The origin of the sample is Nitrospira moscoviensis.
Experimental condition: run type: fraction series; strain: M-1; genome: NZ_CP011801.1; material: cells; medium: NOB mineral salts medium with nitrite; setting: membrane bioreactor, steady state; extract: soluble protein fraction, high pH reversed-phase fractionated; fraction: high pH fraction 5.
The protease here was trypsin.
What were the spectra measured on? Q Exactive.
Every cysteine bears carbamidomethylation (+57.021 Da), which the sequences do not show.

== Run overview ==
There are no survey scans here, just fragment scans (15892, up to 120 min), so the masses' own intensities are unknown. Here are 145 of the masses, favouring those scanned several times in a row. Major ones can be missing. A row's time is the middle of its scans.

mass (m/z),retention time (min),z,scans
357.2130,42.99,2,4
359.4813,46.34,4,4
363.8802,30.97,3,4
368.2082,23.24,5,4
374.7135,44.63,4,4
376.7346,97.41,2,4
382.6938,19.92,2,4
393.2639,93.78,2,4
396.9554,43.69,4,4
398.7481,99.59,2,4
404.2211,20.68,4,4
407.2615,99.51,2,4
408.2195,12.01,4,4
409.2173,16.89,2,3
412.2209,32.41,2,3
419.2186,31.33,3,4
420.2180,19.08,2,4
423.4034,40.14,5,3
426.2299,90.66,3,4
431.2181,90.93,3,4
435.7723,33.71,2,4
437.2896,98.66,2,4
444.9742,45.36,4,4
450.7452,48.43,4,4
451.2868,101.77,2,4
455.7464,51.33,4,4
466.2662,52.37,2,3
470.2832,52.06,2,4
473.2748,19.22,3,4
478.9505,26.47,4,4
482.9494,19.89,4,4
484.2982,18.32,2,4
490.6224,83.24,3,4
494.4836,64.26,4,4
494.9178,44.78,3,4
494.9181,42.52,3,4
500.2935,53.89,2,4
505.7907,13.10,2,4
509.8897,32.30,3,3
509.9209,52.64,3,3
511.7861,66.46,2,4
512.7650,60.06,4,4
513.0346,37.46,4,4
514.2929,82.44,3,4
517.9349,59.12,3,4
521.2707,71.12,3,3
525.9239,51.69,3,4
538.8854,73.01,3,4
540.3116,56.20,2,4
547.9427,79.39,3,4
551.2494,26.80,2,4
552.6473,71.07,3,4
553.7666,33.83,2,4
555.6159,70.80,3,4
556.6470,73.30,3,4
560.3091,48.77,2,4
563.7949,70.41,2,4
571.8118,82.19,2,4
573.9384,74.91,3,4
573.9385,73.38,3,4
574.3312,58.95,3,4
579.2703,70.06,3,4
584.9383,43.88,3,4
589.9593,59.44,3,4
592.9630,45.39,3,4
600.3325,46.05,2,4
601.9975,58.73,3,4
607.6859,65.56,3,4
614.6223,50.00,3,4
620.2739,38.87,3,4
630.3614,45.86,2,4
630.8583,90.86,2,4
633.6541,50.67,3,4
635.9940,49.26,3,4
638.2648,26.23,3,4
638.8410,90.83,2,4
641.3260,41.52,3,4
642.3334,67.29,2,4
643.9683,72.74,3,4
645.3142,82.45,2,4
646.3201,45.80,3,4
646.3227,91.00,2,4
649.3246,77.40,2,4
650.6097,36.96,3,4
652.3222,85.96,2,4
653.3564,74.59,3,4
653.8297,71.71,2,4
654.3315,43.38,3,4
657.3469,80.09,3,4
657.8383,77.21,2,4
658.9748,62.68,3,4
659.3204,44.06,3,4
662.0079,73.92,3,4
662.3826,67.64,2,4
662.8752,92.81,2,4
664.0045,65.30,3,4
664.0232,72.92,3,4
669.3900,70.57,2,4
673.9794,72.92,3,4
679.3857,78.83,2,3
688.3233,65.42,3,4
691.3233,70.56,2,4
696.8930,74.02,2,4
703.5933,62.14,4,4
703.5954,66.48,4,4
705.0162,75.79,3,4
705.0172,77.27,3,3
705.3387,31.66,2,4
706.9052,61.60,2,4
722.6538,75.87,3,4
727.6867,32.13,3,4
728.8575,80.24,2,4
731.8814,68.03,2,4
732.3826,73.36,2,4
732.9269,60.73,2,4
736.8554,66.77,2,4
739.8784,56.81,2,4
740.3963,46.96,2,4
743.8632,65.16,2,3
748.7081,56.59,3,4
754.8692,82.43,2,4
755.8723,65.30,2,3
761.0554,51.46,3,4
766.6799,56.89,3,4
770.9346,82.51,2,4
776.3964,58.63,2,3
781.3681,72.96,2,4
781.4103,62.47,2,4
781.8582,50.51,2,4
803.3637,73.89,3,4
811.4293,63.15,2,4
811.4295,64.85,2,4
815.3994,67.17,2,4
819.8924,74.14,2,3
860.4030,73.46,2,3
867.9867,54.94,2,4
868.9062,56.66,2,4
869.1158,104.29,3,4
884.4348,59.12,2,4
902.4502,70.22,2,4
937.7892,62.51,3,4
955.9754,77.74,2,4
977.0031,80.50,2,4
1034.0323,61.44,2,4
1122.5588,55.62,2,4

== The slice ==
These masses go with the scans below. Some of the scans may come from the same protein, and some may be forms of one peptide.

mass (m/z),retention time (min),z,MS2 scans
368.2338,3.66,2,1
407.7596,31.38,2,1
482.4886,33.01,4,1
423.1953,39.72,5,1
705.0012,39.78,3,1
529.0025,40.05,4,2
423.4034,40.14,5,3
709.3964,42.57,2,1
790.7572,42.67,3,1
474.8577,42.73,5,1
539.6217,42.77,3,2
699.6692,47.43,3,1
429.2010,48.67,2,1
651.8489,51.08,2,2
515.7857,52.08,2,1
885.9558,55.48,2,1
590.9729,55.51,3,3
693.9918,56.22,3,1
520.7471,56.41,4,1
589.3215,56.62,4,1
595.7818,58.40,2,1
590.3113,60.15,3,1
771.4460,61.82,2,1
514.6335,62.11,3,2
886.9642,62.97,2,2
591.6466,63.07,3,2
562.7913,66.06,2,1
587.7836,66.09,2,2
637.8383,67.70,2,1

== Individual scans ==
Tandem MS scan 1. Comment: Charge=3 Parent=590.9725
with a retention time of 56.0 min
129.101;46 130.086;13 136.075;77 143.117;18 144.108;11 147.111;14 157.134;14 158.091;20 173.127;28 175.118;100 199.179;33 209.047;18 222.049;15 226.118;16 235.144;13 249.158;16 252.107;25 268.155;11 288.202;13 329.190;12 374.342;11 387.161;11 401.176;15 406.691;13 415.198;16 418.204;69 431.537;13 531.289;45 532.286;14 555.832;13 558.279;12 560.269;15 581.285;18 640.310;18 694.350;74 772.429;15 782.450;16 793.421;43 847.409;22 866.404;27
Annotated peaks: 175.118 is y1 | 418.204 is y4 | 531.289 is y5 | 694.350 is y6 | 793.421 is y7 | 252.107 is b2 | 158.091 is y1-17 | 401.176 is y4-17 | 847.409 is b8-18 | 136.075 is Imm-Y
Sequence: NHPTINTSLVYIGADR, 0.90
Protein: ATP citrate lyase, alpha subunit (aclA, A0A0K2G940)

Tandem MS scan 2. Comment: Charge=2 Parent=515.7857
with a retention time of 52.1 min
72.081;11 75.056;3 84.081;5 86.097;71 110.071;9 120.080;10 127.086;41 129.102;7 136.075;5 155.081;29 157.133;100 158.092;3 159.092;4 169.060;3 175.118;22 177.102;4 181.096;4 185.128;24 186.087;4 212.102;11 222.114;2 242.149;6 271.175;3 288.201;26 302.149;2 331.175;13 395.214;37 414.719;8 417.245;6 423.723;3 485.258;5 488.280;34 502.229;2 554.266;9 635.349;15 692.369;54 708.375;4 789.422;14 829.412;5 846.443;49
Annotated peaks: 175.118 is y1 | 288.201 is y2 | 417.245 is y3 | 488.280 is y4 | 635.349 is y5 | 692.369 is y6 | 789.422 is y7 | 395.214 is y7(2+) | 846.443 is y8 | 423.723 is y8(2+) | 185.128 is b2 | 242.149 is b3 | 158.092 is y1-17 | 271.175 is y2-17 | 829.412 is y8-17 | 414.719 is y8-18(2+) | 157.133 is a2 | 127.086 is GP-28 internal | 155.081 is GP internal | 212.102 is GPG internal | 302.149 is PGF internal | 502.229 is PGFAE internal | 86.097 is Imm-L/I | 120.080 is Imm-F
Sequence: AIGPGFAELR, 0.99
Protein: Bifunctional deaminase-reductase domain protein (NITMOv2_0929, A0A0K2G8S9)

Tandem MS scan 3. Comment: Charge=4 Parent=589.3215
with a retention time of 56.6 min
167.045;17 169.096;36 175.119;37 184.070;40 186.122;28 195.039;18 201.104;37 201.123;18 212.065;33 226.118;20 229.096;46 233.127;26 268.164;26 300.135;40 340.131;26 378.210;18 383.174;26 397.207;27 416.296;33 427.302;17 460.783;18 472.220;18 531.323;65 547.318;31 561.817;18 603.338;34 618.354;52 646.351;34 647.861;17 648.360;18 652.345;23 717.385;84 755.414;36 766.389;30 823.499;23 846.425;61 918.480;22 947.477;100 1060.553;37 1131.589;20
Annotated peaks: 416.296 is y3 | 531.323 is y4 | 646.351 is y5 | 717.385 is y6 | 846.425 is y7 | 947.477 is y8 | 1060.553 is y9 | 1131.589 is y10 | 652.345 is y12(2+) | 766.389 is y14(2+) | 427.302 is b4 | 823.499 is b8 | 460.783 is b9(2+) | 561.817 is b11(2+) | 647.861 is b13(2+) | 603.338 is b12-18(2+) | 169.096 is PA internal | 186.122 is GK internal | 268.164 is PAV internal | 300.135 is PMA internal | 397.207 is PAVE internal | 472.220 is PMATA internal | 648.360 is b13(2+)+i
Sequence: KIGKPAVEPMATALTEADDRLK, 0.99
Protein: HEAT repeat domain-containing protein (NITMOv2_4495, A0A0K2GJ17)

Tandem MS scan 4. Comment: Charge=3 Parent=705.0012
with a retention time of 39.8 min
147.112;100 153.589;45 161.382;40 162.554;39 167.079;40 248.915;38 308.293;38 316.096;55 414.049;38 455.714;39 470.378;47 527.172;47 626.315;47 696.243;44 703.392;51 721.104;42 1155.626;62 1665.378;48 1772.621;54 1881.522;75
Annotated peaks: 147.112 is y1 | 1155.626 is y10 | 703.392 is y12(2+) | 316.096 is b3-17
Sequence: QGM[+15.9949]MDEHIEVGHRFPSVK, 0.50 or QGMM[+15.9949]DEHIEVGHRFPSVK, 0.10
Positional isomers that this scan does not fully resolve.
Protein: Chlorite dismutase (cld2, A0A0K2GDB5), if the peptide is right

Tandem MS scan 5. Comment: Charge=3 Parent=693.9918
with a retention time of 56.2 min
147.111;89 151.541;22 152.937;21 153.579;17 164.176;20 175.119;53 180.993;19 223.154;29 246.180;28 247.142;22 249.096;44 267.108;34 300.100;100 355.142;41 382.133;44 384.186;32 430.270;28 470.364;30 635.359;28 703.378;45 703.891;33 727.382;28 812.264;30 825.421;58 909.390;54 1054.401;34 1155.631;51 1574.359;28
Annotated peaks: 147.111 is y1 | 246.180 is y2 | 430.270 is y4 | 1155.631 is y10 | 703.378 is y12(2+) | 825.421 is y14(2+) | 300.100 is b3 | 812.264 is b7 | 1054.401 is b9 | 909.390 is b16-17(2+) | 249.096 is EH-18 internal | 267.108 is EH internal | 382.133 is DEH internal
Sequence: [-17.0265]-QGMMDEHIEVGHRFPSVK, 0.99
Protein: Chlorite dismutase (cld2, A0A0K2GDB5)

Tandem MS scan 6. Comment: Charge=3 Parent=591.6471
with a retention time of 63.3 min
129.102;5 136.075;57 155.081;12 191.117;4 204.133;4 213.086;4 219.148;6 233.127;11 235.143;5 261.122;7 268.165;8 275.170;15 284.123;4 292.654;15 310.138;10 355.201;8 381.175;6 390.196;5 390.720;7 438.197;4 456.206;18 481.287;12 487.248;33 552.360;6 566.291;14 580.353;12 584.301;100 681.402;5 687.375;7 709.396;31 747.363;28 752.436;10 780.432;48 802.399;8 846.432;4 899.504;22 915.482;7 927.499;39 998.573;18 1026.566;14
Annotated peaks: 204.133 is y2 | 275.170 is y3 | 390.196 is y4 | 487.248 is y5 | 584.301 is y6 | 292.654 is y6(2+) | 747.363 is y7 | 846.432 is y8 | 481.287 is b4 | 580.353 is b5 | 709.396 is b6 | 355.201 is b6(2+) | 780.432 is b7 | 390.720 is b7(2+) | 927.499 is b8 | 1026.566 is b9 | 129.102 is y1-18 | 566.291 is y6-18 | 552.360 is a5 | 681.402 is a6 | 752.436 is a7 | 899.504 is a8 | 998.573 is a9 | 213.086 is PD internal | 233.127 is YP-28 internal | 261.122 is YP internal | 284.123 is PDA internal | 310.138 is PPD internal | 381.175 is PPDA internal | 438.197 is PPDAG internal | 136.075 is Imm-Y
Sequence: RPLNVEAFVYPPDAGK, 0.99
Protein: ATP citrate lyase, alpha subunit (aclA, A0A0K2G940)

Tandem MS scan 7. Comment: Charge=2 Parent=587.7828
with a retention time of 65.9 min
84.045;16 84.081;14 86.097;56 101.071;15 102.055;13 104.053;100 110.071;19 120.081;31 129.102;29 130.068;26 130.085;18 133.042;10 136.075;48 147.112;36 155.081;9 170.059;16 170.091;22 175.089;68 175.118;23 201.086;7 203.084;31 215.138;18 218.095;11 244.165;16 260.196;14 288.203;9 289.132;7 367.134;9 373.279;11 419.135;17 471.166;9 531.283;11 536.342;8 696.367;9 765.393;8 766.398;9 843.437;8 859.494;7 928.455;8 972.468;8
Annotated peaks: 147.112 is y1 | 260.196 is y2 | 373.279 is y3 | 536.342 is y4 | 696.367 is y5 | 843.437 is y6 | 203.084 is b2 | 129.102 is y1-18 | 130.085 is y1-17 | 175.089 is a2 | 201.086 is AE internal | 471.166 is FCY internal | 84.045 is Imm-E-18 | 84.081 is Imm-K-17 | 86.097 is Imm-L/I | 102.055 is Imm-E | 104.053 is Imm-M | 120.081 is Imm-F | 133.042 is Imm-C(cam) | 136.075 is Imm-Y
Sequence: MAEFCYLIK, 0.99
Protein: ATP citrate lyase, alpha subunit (aclA, A0A0K2G940)

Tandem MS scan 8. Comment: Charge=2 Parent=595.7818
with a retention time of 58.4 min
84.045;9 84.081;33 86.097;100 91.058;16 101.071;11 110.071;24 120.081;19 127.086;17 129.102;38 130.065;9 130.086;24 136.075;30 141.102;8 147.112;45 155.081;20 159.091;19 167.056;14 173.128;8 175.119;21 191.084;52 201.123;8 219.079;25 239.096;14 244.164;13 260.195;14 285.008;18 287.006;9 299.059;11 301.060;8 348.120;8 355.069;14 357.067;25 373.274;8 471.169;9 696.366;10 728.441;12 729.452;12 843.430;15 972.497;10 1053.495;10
Compared with scan 7, this peptide measures about 16.00 Da heavier. Shared peaks include scan 7's y1, y2, y3, y5 and y6. Moved by the same mass: that scan's b2 to 219.079.
Annotated peaks: 147.112 is y1 | 260.195 is y2 | 373.274 is y3 | 696.366 is y5 | 843.430 is y6 | 972.497 is y7 | 219.079 is b2 | 348.120 is b3 | 129.102 is y1-18 | 130.086 is y1-17 | 155.081 is b2-64 | 191.084 is a2 | 471.169 is FCY internal | 84.045 is Imm-E-18 | 84.081 is Imm-K-17 | 86.097 is Imm-L/I | 120.081 is Imm-F | 136.075 is Imm-Y
Sequence: M[+15.9949]AEFCYLIK, 0.99
Protein: ATP citrate lyase, alpha subunit (aclA, A0A0K2G940)

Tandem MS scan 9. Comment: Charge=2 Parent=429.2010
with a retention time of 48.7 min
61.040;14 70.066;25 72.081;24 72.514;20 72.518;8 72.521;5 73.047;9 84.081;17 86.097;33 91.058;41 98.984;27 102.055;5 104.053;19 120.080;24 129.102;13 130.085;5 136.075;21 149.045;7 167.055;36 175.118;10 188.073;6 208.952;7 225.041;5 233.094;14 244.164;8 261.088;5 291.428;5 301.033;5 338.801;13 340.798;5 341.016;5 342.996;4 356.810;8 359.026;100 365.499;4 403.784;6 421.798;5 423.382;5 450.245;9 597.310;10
Annotated peaks: 175.118 is y1 | 450.245 is y4 | 597.310 is y5 | 261.088 is b2 | 233.094 is a2 | 102.055 is Imm-E | 104.053 is Imm-M | 120.080 is Imm-F
Sequence: MEFGFAR, 0.95
Protein: Transporter (NITMOv2_2846, A0A0K2GEG8)

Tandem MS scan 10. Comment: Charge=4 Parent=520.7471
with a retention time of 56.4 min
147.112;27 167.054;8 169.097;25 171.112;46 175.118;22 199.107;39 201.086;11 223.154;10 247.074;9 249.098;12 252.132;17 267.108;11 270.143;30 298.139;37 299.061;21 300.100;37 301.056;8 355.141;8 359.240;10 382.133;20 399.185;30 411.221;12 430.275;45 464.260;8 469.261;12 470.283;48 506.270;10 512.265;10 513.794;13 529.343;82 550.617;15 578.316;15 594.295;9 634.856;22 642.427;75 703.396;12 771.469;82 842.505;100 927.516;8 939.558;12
Annotated peaks: 147.112 is y1 | 927.516 is y8 | 464.260 is y8(2+) | 513.794 is y9(2+) | 578.316 is y10(2+) | 634.856 is y11(2+) | 703.396 is y12(2+) | 469.261 is y12(3+) | 550.617 is y14(3+) | 594.295 is y15(3+) | 300.100 is b3
Sequence: [-17.0265]-QGMMDEHIEVGHRFPSVK, 0.90
Protein: Chlorite dismutase (cld2, A0A0K2GDB5)
Apparently also in the isolation window: TPAEIVAALR, 2+, precursor 520.81. Ions: 175.118 is y1 | 199.107 is b2 | 270.143 is b3 | 359.240 is y3 | 399.185 is b4 | 430.275 is y4 | 529.343 is y5 | 642.427 is y6 | 771.469 is y7 | 842.505 is y8 | 939.558 is y9

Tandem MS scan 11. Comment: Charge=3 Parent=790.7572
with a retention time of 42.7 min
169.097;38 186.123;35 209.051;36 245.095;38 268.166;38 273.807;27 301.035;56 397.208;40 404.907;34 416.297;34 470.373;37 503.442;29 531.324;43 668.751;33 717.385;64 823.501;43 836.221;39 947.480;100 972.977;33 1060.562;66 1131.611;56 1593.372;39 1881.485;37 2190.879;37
Relative to scan 3, the neutral mass is about 15.99 Da heavier. Shared peaks include scan 3's b8, y3, y4, y6, y8 and y9.
Annotated peaks: 416.297 is y3 | 531.324 is y4 | 717.385 is y6 | 947.480 is y8 | 1060.562 is y9 | 823.501 is b8 | 268.166 is PAV internal | 397.208 is PAVE internal
Sequence: KIGKPAVEPM[+15.9949]ATALTEADDRLK, 0.90
Protein: HEAT repeat domain-containing protein (NITMOv2_4495, A0A0K2GJ17)

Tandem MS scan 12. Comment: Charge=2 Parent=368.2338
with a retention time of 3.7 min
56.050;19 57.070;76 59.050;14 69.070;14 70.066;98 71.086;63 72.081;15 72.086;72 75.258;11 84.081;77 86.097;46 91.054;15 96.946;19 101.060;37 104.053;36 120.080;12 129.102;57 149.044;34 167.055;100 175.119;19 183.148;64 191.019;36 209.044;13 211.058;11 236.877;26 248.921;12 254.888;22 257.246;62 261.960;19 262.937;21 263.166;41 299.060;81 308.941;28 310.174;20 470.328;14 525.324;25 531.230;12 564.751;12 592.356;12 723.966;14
Annotated peaks: none made
Sequence: no peptide assigned

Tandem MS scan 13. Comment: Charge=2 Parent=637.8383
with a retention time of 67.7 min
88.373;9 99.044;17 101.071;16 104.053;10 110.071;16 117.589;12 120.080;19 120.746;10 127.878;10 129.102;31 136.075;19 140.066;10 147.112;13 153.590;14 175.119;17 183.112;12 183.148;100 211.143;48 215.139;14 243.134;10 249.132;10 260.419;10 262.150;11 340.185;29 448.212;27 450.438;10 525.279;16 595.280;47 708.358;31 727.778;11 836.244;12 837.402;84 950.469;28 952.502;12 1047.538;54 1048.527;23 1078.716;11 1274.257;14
Annotated peaks: 175.119 is y1 | 262.150 is y2 | 448.212 is y4 | 595.280 is y5 | 708.358 is y6 | 837.402 is y7 | 1047.538 is y9 | 101.071 is a2 | 340.185 is PIE internal | 120.080 is Imm-F
Sequence: GAVPIELFGESR, 0.99
Protein: maltose alpha-D-glucosyltransferase (treS, A0A0K2GH45)

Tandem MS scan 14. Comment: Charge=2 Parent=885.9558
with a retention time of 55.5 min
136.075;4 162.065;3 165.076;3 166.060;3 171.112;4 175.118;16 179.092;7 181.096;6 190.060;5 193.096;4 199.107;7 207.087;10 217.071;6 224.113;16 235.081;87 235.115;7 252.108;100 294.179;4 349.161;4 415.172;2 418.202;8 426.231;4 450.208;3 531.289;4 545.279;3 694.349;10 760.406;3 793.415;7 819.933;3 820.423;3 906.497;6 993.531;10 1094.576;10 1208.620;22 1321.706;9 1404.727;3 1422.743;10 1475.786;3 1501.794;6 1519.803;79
The same neutral mass as scan 1, in a different charge state. Recurring here: scan 1's b2, y1, y4, y5, y6 and y7.
Annotated peaks: 175.118 is y1 | 418.202 is y4 | 531.289 is y5 | 694.349 is y6 | 793.415 is y7 | 906.497 is y8 | 993.531 is y9 | 1094.576 is y10 | 1208.620 is y11 | 1321.706 is y12 | 1422.743 is y13 | 1519.803 is y14 | 760.406 is y14(2+) | 252.108 is b2 | 349.161 is b3 | 450.208 is b4 | 1501.794 is y14-18 | 819.933 is y15-18(2+) | 820.423 is y15-17(2+) | 235.081 is b2-17 | 545.279 is b5-18 | 224.113 is a2 | 171.112 is IG internal | 181.096 is PT-18 internal | 199.107 is PT internal | 235.115 is HP internal | 426.231 is PTIN internal | 136.075 is Imm-Y
Sequence: NHPTINTSLVYIGADR, 0.99
Protein: ATP citrate lyase, alpha subunit (aclA, A0A0K2G940)

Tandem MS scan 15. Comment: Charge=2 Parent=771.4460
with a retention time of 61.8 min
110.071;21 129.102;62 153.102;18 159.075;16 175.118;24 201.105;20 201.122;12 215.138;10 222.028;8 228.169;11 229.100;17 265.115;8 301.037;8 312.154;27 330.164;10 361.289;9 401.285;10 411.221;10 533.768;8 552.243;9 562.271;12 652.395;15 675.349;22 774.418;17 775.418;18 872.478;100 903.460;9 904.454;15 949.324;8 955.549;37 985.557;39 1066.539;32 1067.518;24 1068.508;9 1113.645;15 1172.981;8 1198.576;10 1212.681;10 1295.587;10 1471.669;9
Annotated peaks: 175.118 is y1 | 775.418 is y7 | 872.478 is y8 | 985.557 is y9 | 1113.645 is y10 | 330.164 is b3 | 312.154 is b3-18 | 411.221 is b4-18 | 652.395 is b6-18 | 215.138 is a2
Sequence: ELSVKLPTASEVIR, 0.90
Protein: Transcriptional regulator, MarR family (NITMOv2_3818, A0A0K2GGW6)
Apparently also in the isolation window: TGSPMYEVLSHYR, 2+, precursor 770.36. Ions: 159.075 is b2 | 562.271 is y4 | 675.349 is y5 | 774.418 is y6 | 903.460 is y7

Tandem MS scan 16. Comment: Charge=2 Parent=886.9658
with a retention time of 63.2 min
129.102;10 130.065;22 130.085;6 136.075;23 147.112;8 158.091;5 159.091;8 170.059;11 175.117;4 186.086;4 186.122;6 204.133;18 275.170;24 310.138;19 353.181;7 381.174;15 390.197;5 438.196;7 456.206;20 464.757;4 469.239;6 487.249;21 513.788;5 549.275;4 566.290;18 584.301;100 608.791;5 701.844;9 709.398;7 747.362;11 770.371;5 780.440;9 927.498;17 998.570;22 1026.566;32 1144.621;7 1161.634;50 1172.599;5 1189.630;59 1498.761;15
Same neutral mass as scan 6, at another charge and at about the same time. Shared peaks include scan 6's b8, b9, y2, y3, y4, y5, y6 and y7.
Annotated peaks: 147.112 is y1 | 204.133 is y2 | 275.170 is y3 | 390.197 is y4 | 487.249 is y5 | 584.301 is y6 | 747.362 is y7 | 709.398 is b6 | 780.440 is b7 | 927.498 is b8 | 1026.566 is b9 | 513.788 is b9(2+) | 1189.630 is b10 | 1498.761 is b13 | 129.102 is y1-18 | 130.085 is y1-17 | 186.122 is y2-18 | 469.239 is y5-18 | 566.290 is y6-18 | 1172.599 is b10-17 | 998.570 is a9 | 1161.634 is a10 | 310.138 is PPD internal | 381.174 is PPDA internal | 438.196 is PPDAG internal | 136.075 is Imm-Y
Sequence: RPLNVEAFVYPPDAGK, 0.99
Protein: ATP citrate lyase, alpha subunit (aclA, A0A0K2G940)

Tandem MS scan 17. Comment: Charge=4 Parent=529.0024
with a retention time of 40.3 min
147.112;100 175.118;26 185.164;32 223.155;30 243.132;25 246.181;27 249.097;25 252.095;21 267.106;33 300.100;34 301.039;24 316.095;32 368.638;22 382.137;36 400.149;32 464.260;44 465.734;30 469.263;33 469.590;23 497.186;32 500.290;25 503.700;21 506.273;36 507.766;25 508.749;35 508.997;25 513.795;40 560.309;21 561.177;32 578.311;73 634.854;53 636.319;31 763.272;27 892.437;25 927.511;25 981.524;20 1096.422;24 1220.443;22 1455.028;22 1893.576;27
Against scan 10, the neutral mass is about 33.02 Da heavier. Shared peaks include scan 10's y1, y8, y8(2+), y9(2+), y10(2+), y11(2+) and y12(3+).
Annotated peaks: 147.112 is y1 | 246.181 is y2 | 927.511 is y8 | 464.260 is y8(2+) | 513.795 is y9(2+) | 578.311 is y10(2+) | 634.854 is y11(2+) | 469.263 is y12(3+) | 560.309 is y5-17 | 316.095 is b3-17 | 561.177 is b5-18 | 382.137 is DEH internal
Sequence: QGM[+15.9949]MDEHIEVGHRFPSVK, 0.50 or QGMM[+15.9949]DEHIEVGHRFPSVK, 0.40
Positional isomers that this scan does not fully resolve.
Protein: Chlorite dismutase (cld2, A0A0K2GDB5)

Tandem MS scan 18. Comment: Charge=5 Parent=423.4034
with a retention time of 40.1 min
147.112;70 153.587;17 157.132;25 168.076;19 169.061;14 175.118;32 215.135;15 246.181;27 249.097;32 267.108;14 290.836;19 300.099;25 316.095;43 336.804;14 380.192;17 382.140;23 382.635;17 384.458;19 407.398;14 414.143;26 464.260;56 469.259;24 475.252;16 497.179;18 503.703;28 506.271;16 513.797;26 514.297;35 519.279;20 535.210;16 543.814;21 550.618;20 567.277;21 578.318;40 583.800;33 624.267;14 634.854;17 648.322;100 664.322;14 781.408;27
Compared with scan 10, this peptide measures about 33.02 Da heavier. Shared peaks include that scan's y1, y8(2+), y9(2+), y10(2+), y11(2+), y12(3+) and y14(3+).
Annotated peaks: 147.112 is y1 | 246.181 is y2 | 290.836 is y7(3+) | 464.260 is y8(2+) | 513.797 is y9(2+) | 578.318 is y10(2+) | 634.854 is y11(2+) | 469.259 is y12(3+) | 550.618 is y14(3+) | 168.076 is b2-18 | 169.061 is b2-17 | 316.095 is b3-17 | 414.143 is b7-18(2+) | 535.210 is b9-18(2+) | 249.097 is EH-18 internal | 267.108 is EH internal | 380.192 is EHI internal
Sequence: QGM[+15.9949]MDEHIEVGHRFPSVK, 0.65 or QGMM[+15.9949]DEHIEVGHRFPSVK, 0.35
Positional isomers that this scan does not fully resolve.
Protein: Chlorite dismutase (cld2, A0A0K2GDB5)

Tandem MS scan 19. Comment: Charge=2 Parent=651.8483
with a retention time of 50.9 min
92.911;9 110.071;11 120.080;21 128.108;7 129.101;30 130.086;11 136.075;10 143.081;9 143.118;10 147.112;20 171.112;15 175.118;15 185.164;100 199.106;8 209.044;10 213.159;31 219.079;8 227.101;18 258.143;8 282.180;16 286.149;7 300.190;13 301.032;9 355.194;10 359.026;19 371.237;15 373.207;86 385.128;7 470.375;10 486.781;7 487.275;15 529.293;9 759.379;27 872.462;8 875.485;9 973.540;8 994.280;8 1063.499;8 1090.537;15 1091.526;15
Annotated peaks: 147.112 is y1 | 373.207 is y3 | 529.293 is y5 | 759.379 is y7 | 872.462 is y8 | 1090.537 is y10 | 213.159 is b2 | 300.190 is b3 | 129.101 is y1-18 | 130.086 is y1-17 | 258.143 is y2-18 | 355.194 is y3-18 | 282.180 is b3-18 | 185.164 is a2 | 199.106 is PE-28 internal | 219.079 is SM internal | 227.101 is PE internal
Sequence: LVSMITEGVPEK, 0.99
Protein: ATP citrate lyase, alpha subunit (aclA, A0A0K2G940)

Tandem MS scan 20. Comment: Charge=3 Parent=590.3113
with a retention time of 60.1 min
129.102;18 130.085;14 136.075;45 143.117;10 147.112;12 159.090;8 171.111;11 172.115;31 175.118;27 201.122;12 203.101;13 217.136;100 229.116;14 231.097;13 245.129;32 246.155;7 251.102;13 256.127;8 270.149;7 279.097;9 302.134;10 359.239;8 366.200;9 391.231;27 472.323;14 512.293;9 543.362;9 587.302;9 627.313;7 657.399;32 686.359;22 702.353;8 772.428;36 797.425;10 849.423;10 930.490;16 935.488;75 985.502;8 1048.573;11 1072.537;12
Annotated peaks: 175.118 is y1 | 512.293 is y4 | 627.313 is y5 | 797.425 is y7 | 985.502 is y9 | 1072.537 is y10 | 229.116 is b2 | 201.122 is a2
Sequence: LDVPTGLSSTGLDTHVR picked at isotope +1, 0.90
Protein: Transporter (NITMOv2_2846, A0A0K2GEG8)

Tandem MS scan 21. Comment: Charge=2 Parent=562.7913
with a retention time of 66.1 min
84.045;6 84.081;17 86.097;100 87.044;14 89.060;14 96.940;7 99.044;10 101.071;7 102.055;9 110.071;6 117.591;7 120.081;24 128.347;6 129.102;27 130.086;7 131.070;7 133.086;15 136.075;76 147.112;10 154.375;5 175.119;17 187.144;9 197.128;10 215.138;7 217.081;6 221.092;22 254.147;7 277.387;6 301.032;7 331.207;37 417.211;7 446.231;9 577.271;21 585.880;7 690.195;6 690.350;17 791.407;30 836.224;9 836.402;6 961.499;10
Annotated peaks: 175.119 is y1 | 331.207 is y3 | 446.231 is y4 | 577.271 is y5 | 690.350 is y6 | 791.407 is y7 | 961.499 is y9 | 221.092 is b2 | 417.211 is b4-18 | 187.144 is LT-28 internal | 197.128 is LT-18 internal | 215.138 is LT internal | 86.097 is Imm-L/I | 136.075 is Imm-Y
Sequence: YGLTLMDVGR, 0.99
Protein: Putative cation efflux system protein SilA (silA, A0A0K2GBM3)

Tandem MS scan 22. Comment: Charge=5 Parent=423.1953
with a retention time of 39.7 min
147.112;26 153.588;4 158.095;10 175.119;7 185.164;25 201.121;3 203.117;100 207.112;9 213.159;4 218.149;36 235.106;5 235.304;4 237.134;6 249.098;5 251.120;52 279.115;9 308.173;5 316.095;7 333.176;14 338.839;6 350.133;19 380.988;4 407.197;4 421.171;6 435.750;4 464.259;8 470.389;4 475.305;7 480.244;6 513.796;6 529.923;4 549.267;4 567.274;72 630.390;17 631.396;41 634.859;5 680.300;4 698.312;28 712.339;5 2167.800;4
Compared with scan 10, this peptide measures about 31.98 Da heavier. Recurring here: that scan's y1, y8(2+), y9(2+) and y11(2+).
Annotated peaks: 147.112 is y1 | 435.750 is y7(2+) | 464.259 is y8(2+) | 513.796 is y9(2+) | 634.859 is y11(2+) | 316.095 is b3
Sequence: [-17.0265]-QGM[+15.9949]M[+15.9949]DEHIEVGHRFPSVK, 0.90
Protein: Chlorite dismutase (cld2, A0A0K2GDB5)

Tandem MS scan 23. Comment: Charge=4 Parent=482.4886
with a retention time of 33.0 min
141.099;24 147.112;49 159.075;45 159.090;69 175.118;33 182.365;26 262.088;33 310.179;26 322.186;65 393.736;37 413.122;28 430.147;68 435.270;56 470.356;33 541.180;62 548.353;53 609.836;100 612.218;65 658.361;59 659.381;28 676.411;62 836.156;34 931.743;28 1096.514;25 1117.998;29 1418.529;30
Annotated peaks: 147.112 is y1 | 658.361 is y5 | 609.836 is y10(2+) | 413.122 is b3 | 541.180 is b4 | 612.218 is b5 | 262.088 is b4-18(2+) | 159.090 is Imm-W
Sequence: HCDQAPPAHVRPDLWK, 0.90
Protein: PD-(D/E)XK endonuclease-like domain-containing protein (NITMOv2_2265, A0A0K2GCJ3)

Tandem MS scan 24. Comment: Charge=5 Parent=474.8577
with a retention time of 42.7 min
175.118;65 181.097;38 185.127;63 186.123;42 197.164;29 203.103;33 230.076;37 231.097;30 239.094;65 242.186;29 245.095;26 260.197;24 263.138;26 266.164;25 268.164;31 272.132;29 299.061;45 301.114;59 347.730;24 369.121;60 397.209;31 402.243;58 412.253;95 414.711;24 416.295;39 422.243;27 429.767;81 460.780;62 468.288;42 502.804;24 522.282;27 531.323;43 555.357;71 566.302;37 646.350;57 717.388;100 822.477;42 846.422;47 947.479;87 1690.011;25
The same neutral mass as scan 11, at another charge and at about the same time. Recurring here: scan 11's y3, y4, y6 and y8.
Annotated peaks: 260.197 is y2 | 416.295 is y3 | 531.323 is y4 | 266.164 is y4(2+) | 646.350 is y5 | 717.388 is y6 | 846.422 is y7 | 947.479 is y8 | 566.302 is y10(2+) | 242.186 is b2 | 347.730 is b7(2+) | 412.253 is b8(2+) | 460.780 is b9(2+) | 414.711 is y7-18(2+) | 268.164 is PAV internal | 397.209 is PAVE internal
Sequence: KIGKPAVEPM[+15.9949]ATALTEADDRLK, 0.99
Protein: HEAT repeat domain-containing protein (NITMOv2_4495, A0A0K2GJ17)

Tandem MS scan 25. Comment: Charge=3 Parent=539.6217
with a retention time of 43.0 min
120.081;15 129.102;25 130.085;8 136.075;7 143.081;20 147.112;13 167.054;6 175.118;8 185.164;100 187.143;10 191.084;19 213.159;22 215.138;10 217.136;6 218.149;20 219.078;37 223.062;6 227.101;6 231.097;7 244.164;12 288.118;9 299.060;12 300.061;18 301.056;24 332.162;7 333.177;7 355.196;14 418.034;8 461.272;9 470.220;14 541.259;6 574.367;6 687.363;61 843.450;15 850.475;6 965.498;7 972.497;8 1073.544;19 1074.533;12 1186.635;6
Against scan 19, the neutral mass is about 314.16 Da heavier. Shared peaks include scan 19's b2 and y1. Shifted by that mass: scan 19's y3 to 687.363 (y6 here), y5 to 843.450 (y8 here), y7 to 1073.544 (y10 here), y8 to 1186.635 (y11 here).
Annotated peaks: 147.112 is y1 | 218.149 is y2 | 333.177 is y3 | 461.272 is y4 | 687.363 is y6 | 843.450 is y8 | 972.497 is y9 | 1073.544 is y10 | 1186.635 is y11 | 213.159 is b2 | 129.102 is y1-18 | 130.085 is y1-17 | 185.164 is a2 | 187.143 is IT-28 internal | 191.084 is SM-28 internal | 215.138 is IT internal | 219.078 is SM internal | 227.101 is PE internal | 231.097 is TE internal | 288.118 is TEG internal | 332.162 is SMI internal | 355.196 is PEK internal | 470.220 is PEKD internal | 541.259 is PEKDA internal
Sequence: LVSMITEGVPEKDAK, 0.99
Protein: ATP citrate lyase, alpha subunit (aclA, A0A0K2G940)

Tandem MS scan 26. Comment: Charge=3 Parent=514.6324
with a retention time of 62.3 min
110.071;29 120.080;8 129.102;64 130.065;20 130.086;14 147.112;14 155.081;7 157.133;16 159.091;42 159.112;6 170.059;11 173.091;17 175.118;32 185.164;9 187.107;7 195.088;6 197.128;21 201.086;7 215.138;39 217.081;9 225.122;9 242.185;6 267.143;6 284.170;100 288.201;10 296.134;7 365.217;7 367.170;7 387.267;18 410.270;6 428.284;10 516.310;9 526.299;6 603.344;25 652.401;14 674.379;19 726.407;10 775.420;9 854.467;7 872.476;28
The same neutral mass as scan 15, in a different charge state. The peaks in common include that scan's y1, y7 and y8.
Annotated peaks: 175.118 is y1 | 288.201 is y2 | 387.267 is y3 | 516.310 is y4 | 603.344 is y5 | 674.379 is y6 | 775.420 is y7 | 872.476 is y8 | 854.467 is y8-18 | 225.122 is b2-18 | 652.401 is b6-18 | 215.138 is a2 | 428.284 is LSVK internal
Sequence: ELSVKLPTASEVIR, 0.99
Protein: Transcriptional regulator, MarR family (NITMOv2_3818, A0A0K2GGW6)

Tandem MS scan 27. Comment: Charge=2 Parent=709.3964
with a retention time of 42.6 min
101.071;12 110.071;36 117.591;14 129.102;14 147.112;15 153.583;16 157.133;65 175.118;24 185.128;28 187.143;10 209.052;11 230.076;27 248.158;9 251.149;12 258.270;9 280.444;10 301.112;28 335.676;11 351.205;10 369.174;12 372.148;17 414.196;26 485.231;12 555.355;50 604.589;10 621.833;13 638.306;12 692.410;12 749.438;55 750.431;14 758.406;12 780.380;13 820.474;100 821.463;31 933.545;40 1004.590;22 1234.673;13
Annotated peaks: 175.118 is y1 | 555.355 is y5 | 692.410 is y6 | 749.438 is y7 | 820.474 is y8 | 933.545 is y9 | 1004.590 is y10 | 185.128 is b2 | 414.196 is b4 | 485.231 is b5 | 157.133 is a2 | 230.076 is ND internal | 301.112 is NDA internal | 110.071 is Imm-H
Sequence: ALNDAIAGHPVLAR, 0.99
Protein: Orotate phosphoribosyltransferase (Modular protein) (NITMOv2_4557, A0A0K2GJ23)

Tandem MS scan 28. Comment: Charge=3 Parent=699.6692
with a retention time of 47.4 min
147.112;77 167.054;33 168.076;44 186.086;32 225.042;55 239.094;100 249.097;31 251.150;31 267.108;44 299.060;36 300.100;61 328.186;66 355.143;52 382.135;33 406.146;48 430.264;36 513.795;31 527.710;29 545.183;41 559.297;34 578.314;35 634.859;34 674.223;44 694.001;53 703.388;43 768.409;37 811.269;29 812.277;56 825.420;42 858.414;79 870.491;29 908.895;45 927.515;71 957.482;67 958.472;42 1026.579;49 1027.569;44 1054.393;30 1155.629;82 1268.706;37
Relative to scan 10, this peptide measures about 17.03 Da heavier. The peaks in common include scan 10's y1, y8, y9(2+), y10(2+), y11(2+) and y12(2+).
Annotated peaks: 147.112 is y1 | 430.264 is y4 | 870.491 is y7 | 927.515 is y8 | 1026.579 is y9 | 513.795 is y9(2+) | 1155.629 is y10 | 578.314 is y10(2+) | 1268.706 is y11 | 634.859 is y11(2+) | 703.388 is y12(2+) | 825.420 is y14(2+) | 186.086 is b2 | 168.076 is b2-18 | 300.100 is b3-17 | 545.183 is b5-18 | 674.223 is b6-18 | 406.146 is b7-18(2+) | 1054.393 is b9-17 | 249.097 is EH-18 internal | 251.150 is HI internal | 267.108 is EH internal | 382.135 is DEH internal
Sequence: QGMMDEHIEVGHRFPSVK, 0.99
Protein: Chlorite dismutase (cld2, A0A0K2GDB5)

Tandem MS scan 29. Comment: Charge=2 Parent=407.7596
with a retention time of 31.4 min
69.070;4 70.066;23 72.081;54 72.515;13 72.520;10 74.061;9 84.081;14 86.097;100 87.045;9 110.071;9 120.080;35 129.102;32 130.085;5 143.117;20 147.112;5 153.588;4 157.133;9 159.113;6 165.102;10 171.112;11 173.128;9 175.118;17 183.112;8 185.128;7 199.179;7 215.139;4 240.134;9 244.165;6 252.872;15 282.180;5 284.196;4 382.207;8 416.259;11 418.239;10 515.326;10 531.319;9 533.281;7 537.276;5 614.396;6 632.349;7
Annotated peaks: 175.118 is y1 | 416.259 is y4 | 515.326 is y5 | 614.396 is y6 | 183.112 is b2-18 | 282.180 is b3-18 | 173.128 is a2 | 143.117 is GL-28 internal | 157.133 is LA-28 internal | 171.112 is GL internal | 185.128 is LA internal | 72.081 is Imm-V | 74.061 is Imm-T | 86.097 is Imm-L/I
Sequence: VTVVGLAR, 0.75 or AVLLGSVR, 0.20
More than one peptide fits the precursor and some of the fragments.

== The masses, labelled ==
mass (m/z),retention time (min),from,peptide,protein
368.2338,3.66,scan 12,no label,-
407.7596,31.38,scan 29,VTVVGLAR (uncertain),-
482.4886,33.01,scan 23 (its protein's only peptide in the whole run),HCDQAPPAHVRPDLWK,PD-(D/E)XK endonuclease-like domain-containing protein (A0A0K2GCJ3) (rests on one peptide)
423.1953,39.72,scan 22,[-17.0265]-QGM[+15.9949]M[+15.9949]DEHIEVGHRFPSVK,cld2
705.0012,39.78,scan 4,QGM[+15.9949]MDEHIEVGHRFPSVK (only a guess),"cld2, if the peptide is right"
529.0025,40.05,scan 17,QGM[+15.9949]MDEHIEVGHRFPSVK (site uncertain),cld2
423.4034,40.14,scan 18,QGM[+15.9949]MDEHIEVGHRFPSVK (site uncertain),cld2
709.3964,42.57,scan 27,ALNDAIAGHPVLAR,Orotate phosphoribosyltransferase (Modular protein) (A0A0K2GJ23)
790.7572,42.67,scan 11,KIGKPAVEPM[+15.9949]ATALTEADDRLK,HEAT repeat domain-containing protein (A0A0K2GJ17)
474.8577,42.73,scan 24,KIGKPAVEPM[+15.9949]ATALTEADDRLK,HEAT repeat domain-containing protein (A0A0K2GJ17)
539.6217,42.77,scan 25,LVSMITEGVPEKDAK,aclA
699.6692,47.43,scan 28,QGMMDEHIEVGHRFPSVK,cld2
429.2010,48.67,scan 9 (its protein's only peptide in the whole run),MEFGFAR,Transporter (A0A0K2GEG8) (rests on one peptide)
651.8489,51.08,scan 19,LVSMITEGVPEK,aclA
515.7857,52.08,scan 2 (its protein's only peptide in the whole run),AIGPGFAELR,Bifunctional deaminase-reductase domain protein (A0A0K2G8S9) (rests on one peptide)
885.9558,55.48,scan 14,NHPTINTSLVYIGADR,aclA
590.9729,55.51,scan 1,NHPTINTSLVYIGADR,aclA
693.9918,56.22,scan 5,[-17.0265]-QGMMDEHIEVGHRFPSVK,cld2
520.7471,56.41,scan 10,[-17.0265]-QGMMDEHIEVGHRFPSVK,cld2
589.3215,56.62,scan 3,KIGKPAVEPMATALTEADDRLK,HEAT repeat domain-containing protein (A0A0K2GJ17)
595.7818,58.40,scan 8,M[+15.9949]AEFCYLIK,aclA
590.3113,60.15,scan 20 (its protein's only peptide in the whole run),LDVPTGLSSTGLDTHVR picked at isotope +1,Transporter (A0A0K2GEG8) (rests on one peptide)
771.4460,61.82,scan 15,ELSVKLPTASEVIR,"Transcriptional regulator, MarR family (A0A0K2GGW6)"
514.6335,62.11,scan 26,ELSVKLPTASEVIR,"Transcriptional regulator, MarR family (A0A0K2GGW6)"
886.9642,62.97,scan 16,RPLNVEAFVYPPDAGK,aclA
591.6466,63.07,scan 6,RPLNVEAFVYPPDAGK,aclA
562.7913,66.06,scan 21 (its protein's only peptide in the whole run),YGLTLMDVGR,silA (rests on one peptide)
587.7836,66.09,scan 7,MAEFCYLIK,aclA
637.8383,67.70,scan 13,GAVPIELFGESR,treS

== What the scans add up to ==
- Scans 1, 6, 7, 8, 14, 16, 19 and 25: 5 peptides of ATP citrate lyase, alpha subunit (aclA, A0A0K2G940). These scans cover residues 26-50, 75-90 and 106-120 of its 606 residues.
- Scans 9 and 20: 2 peptides of Transporter (NITMOv2_2846, A0A0K2GEG8). These scans cover residues 79-85 and 132-148 of its 259 residues.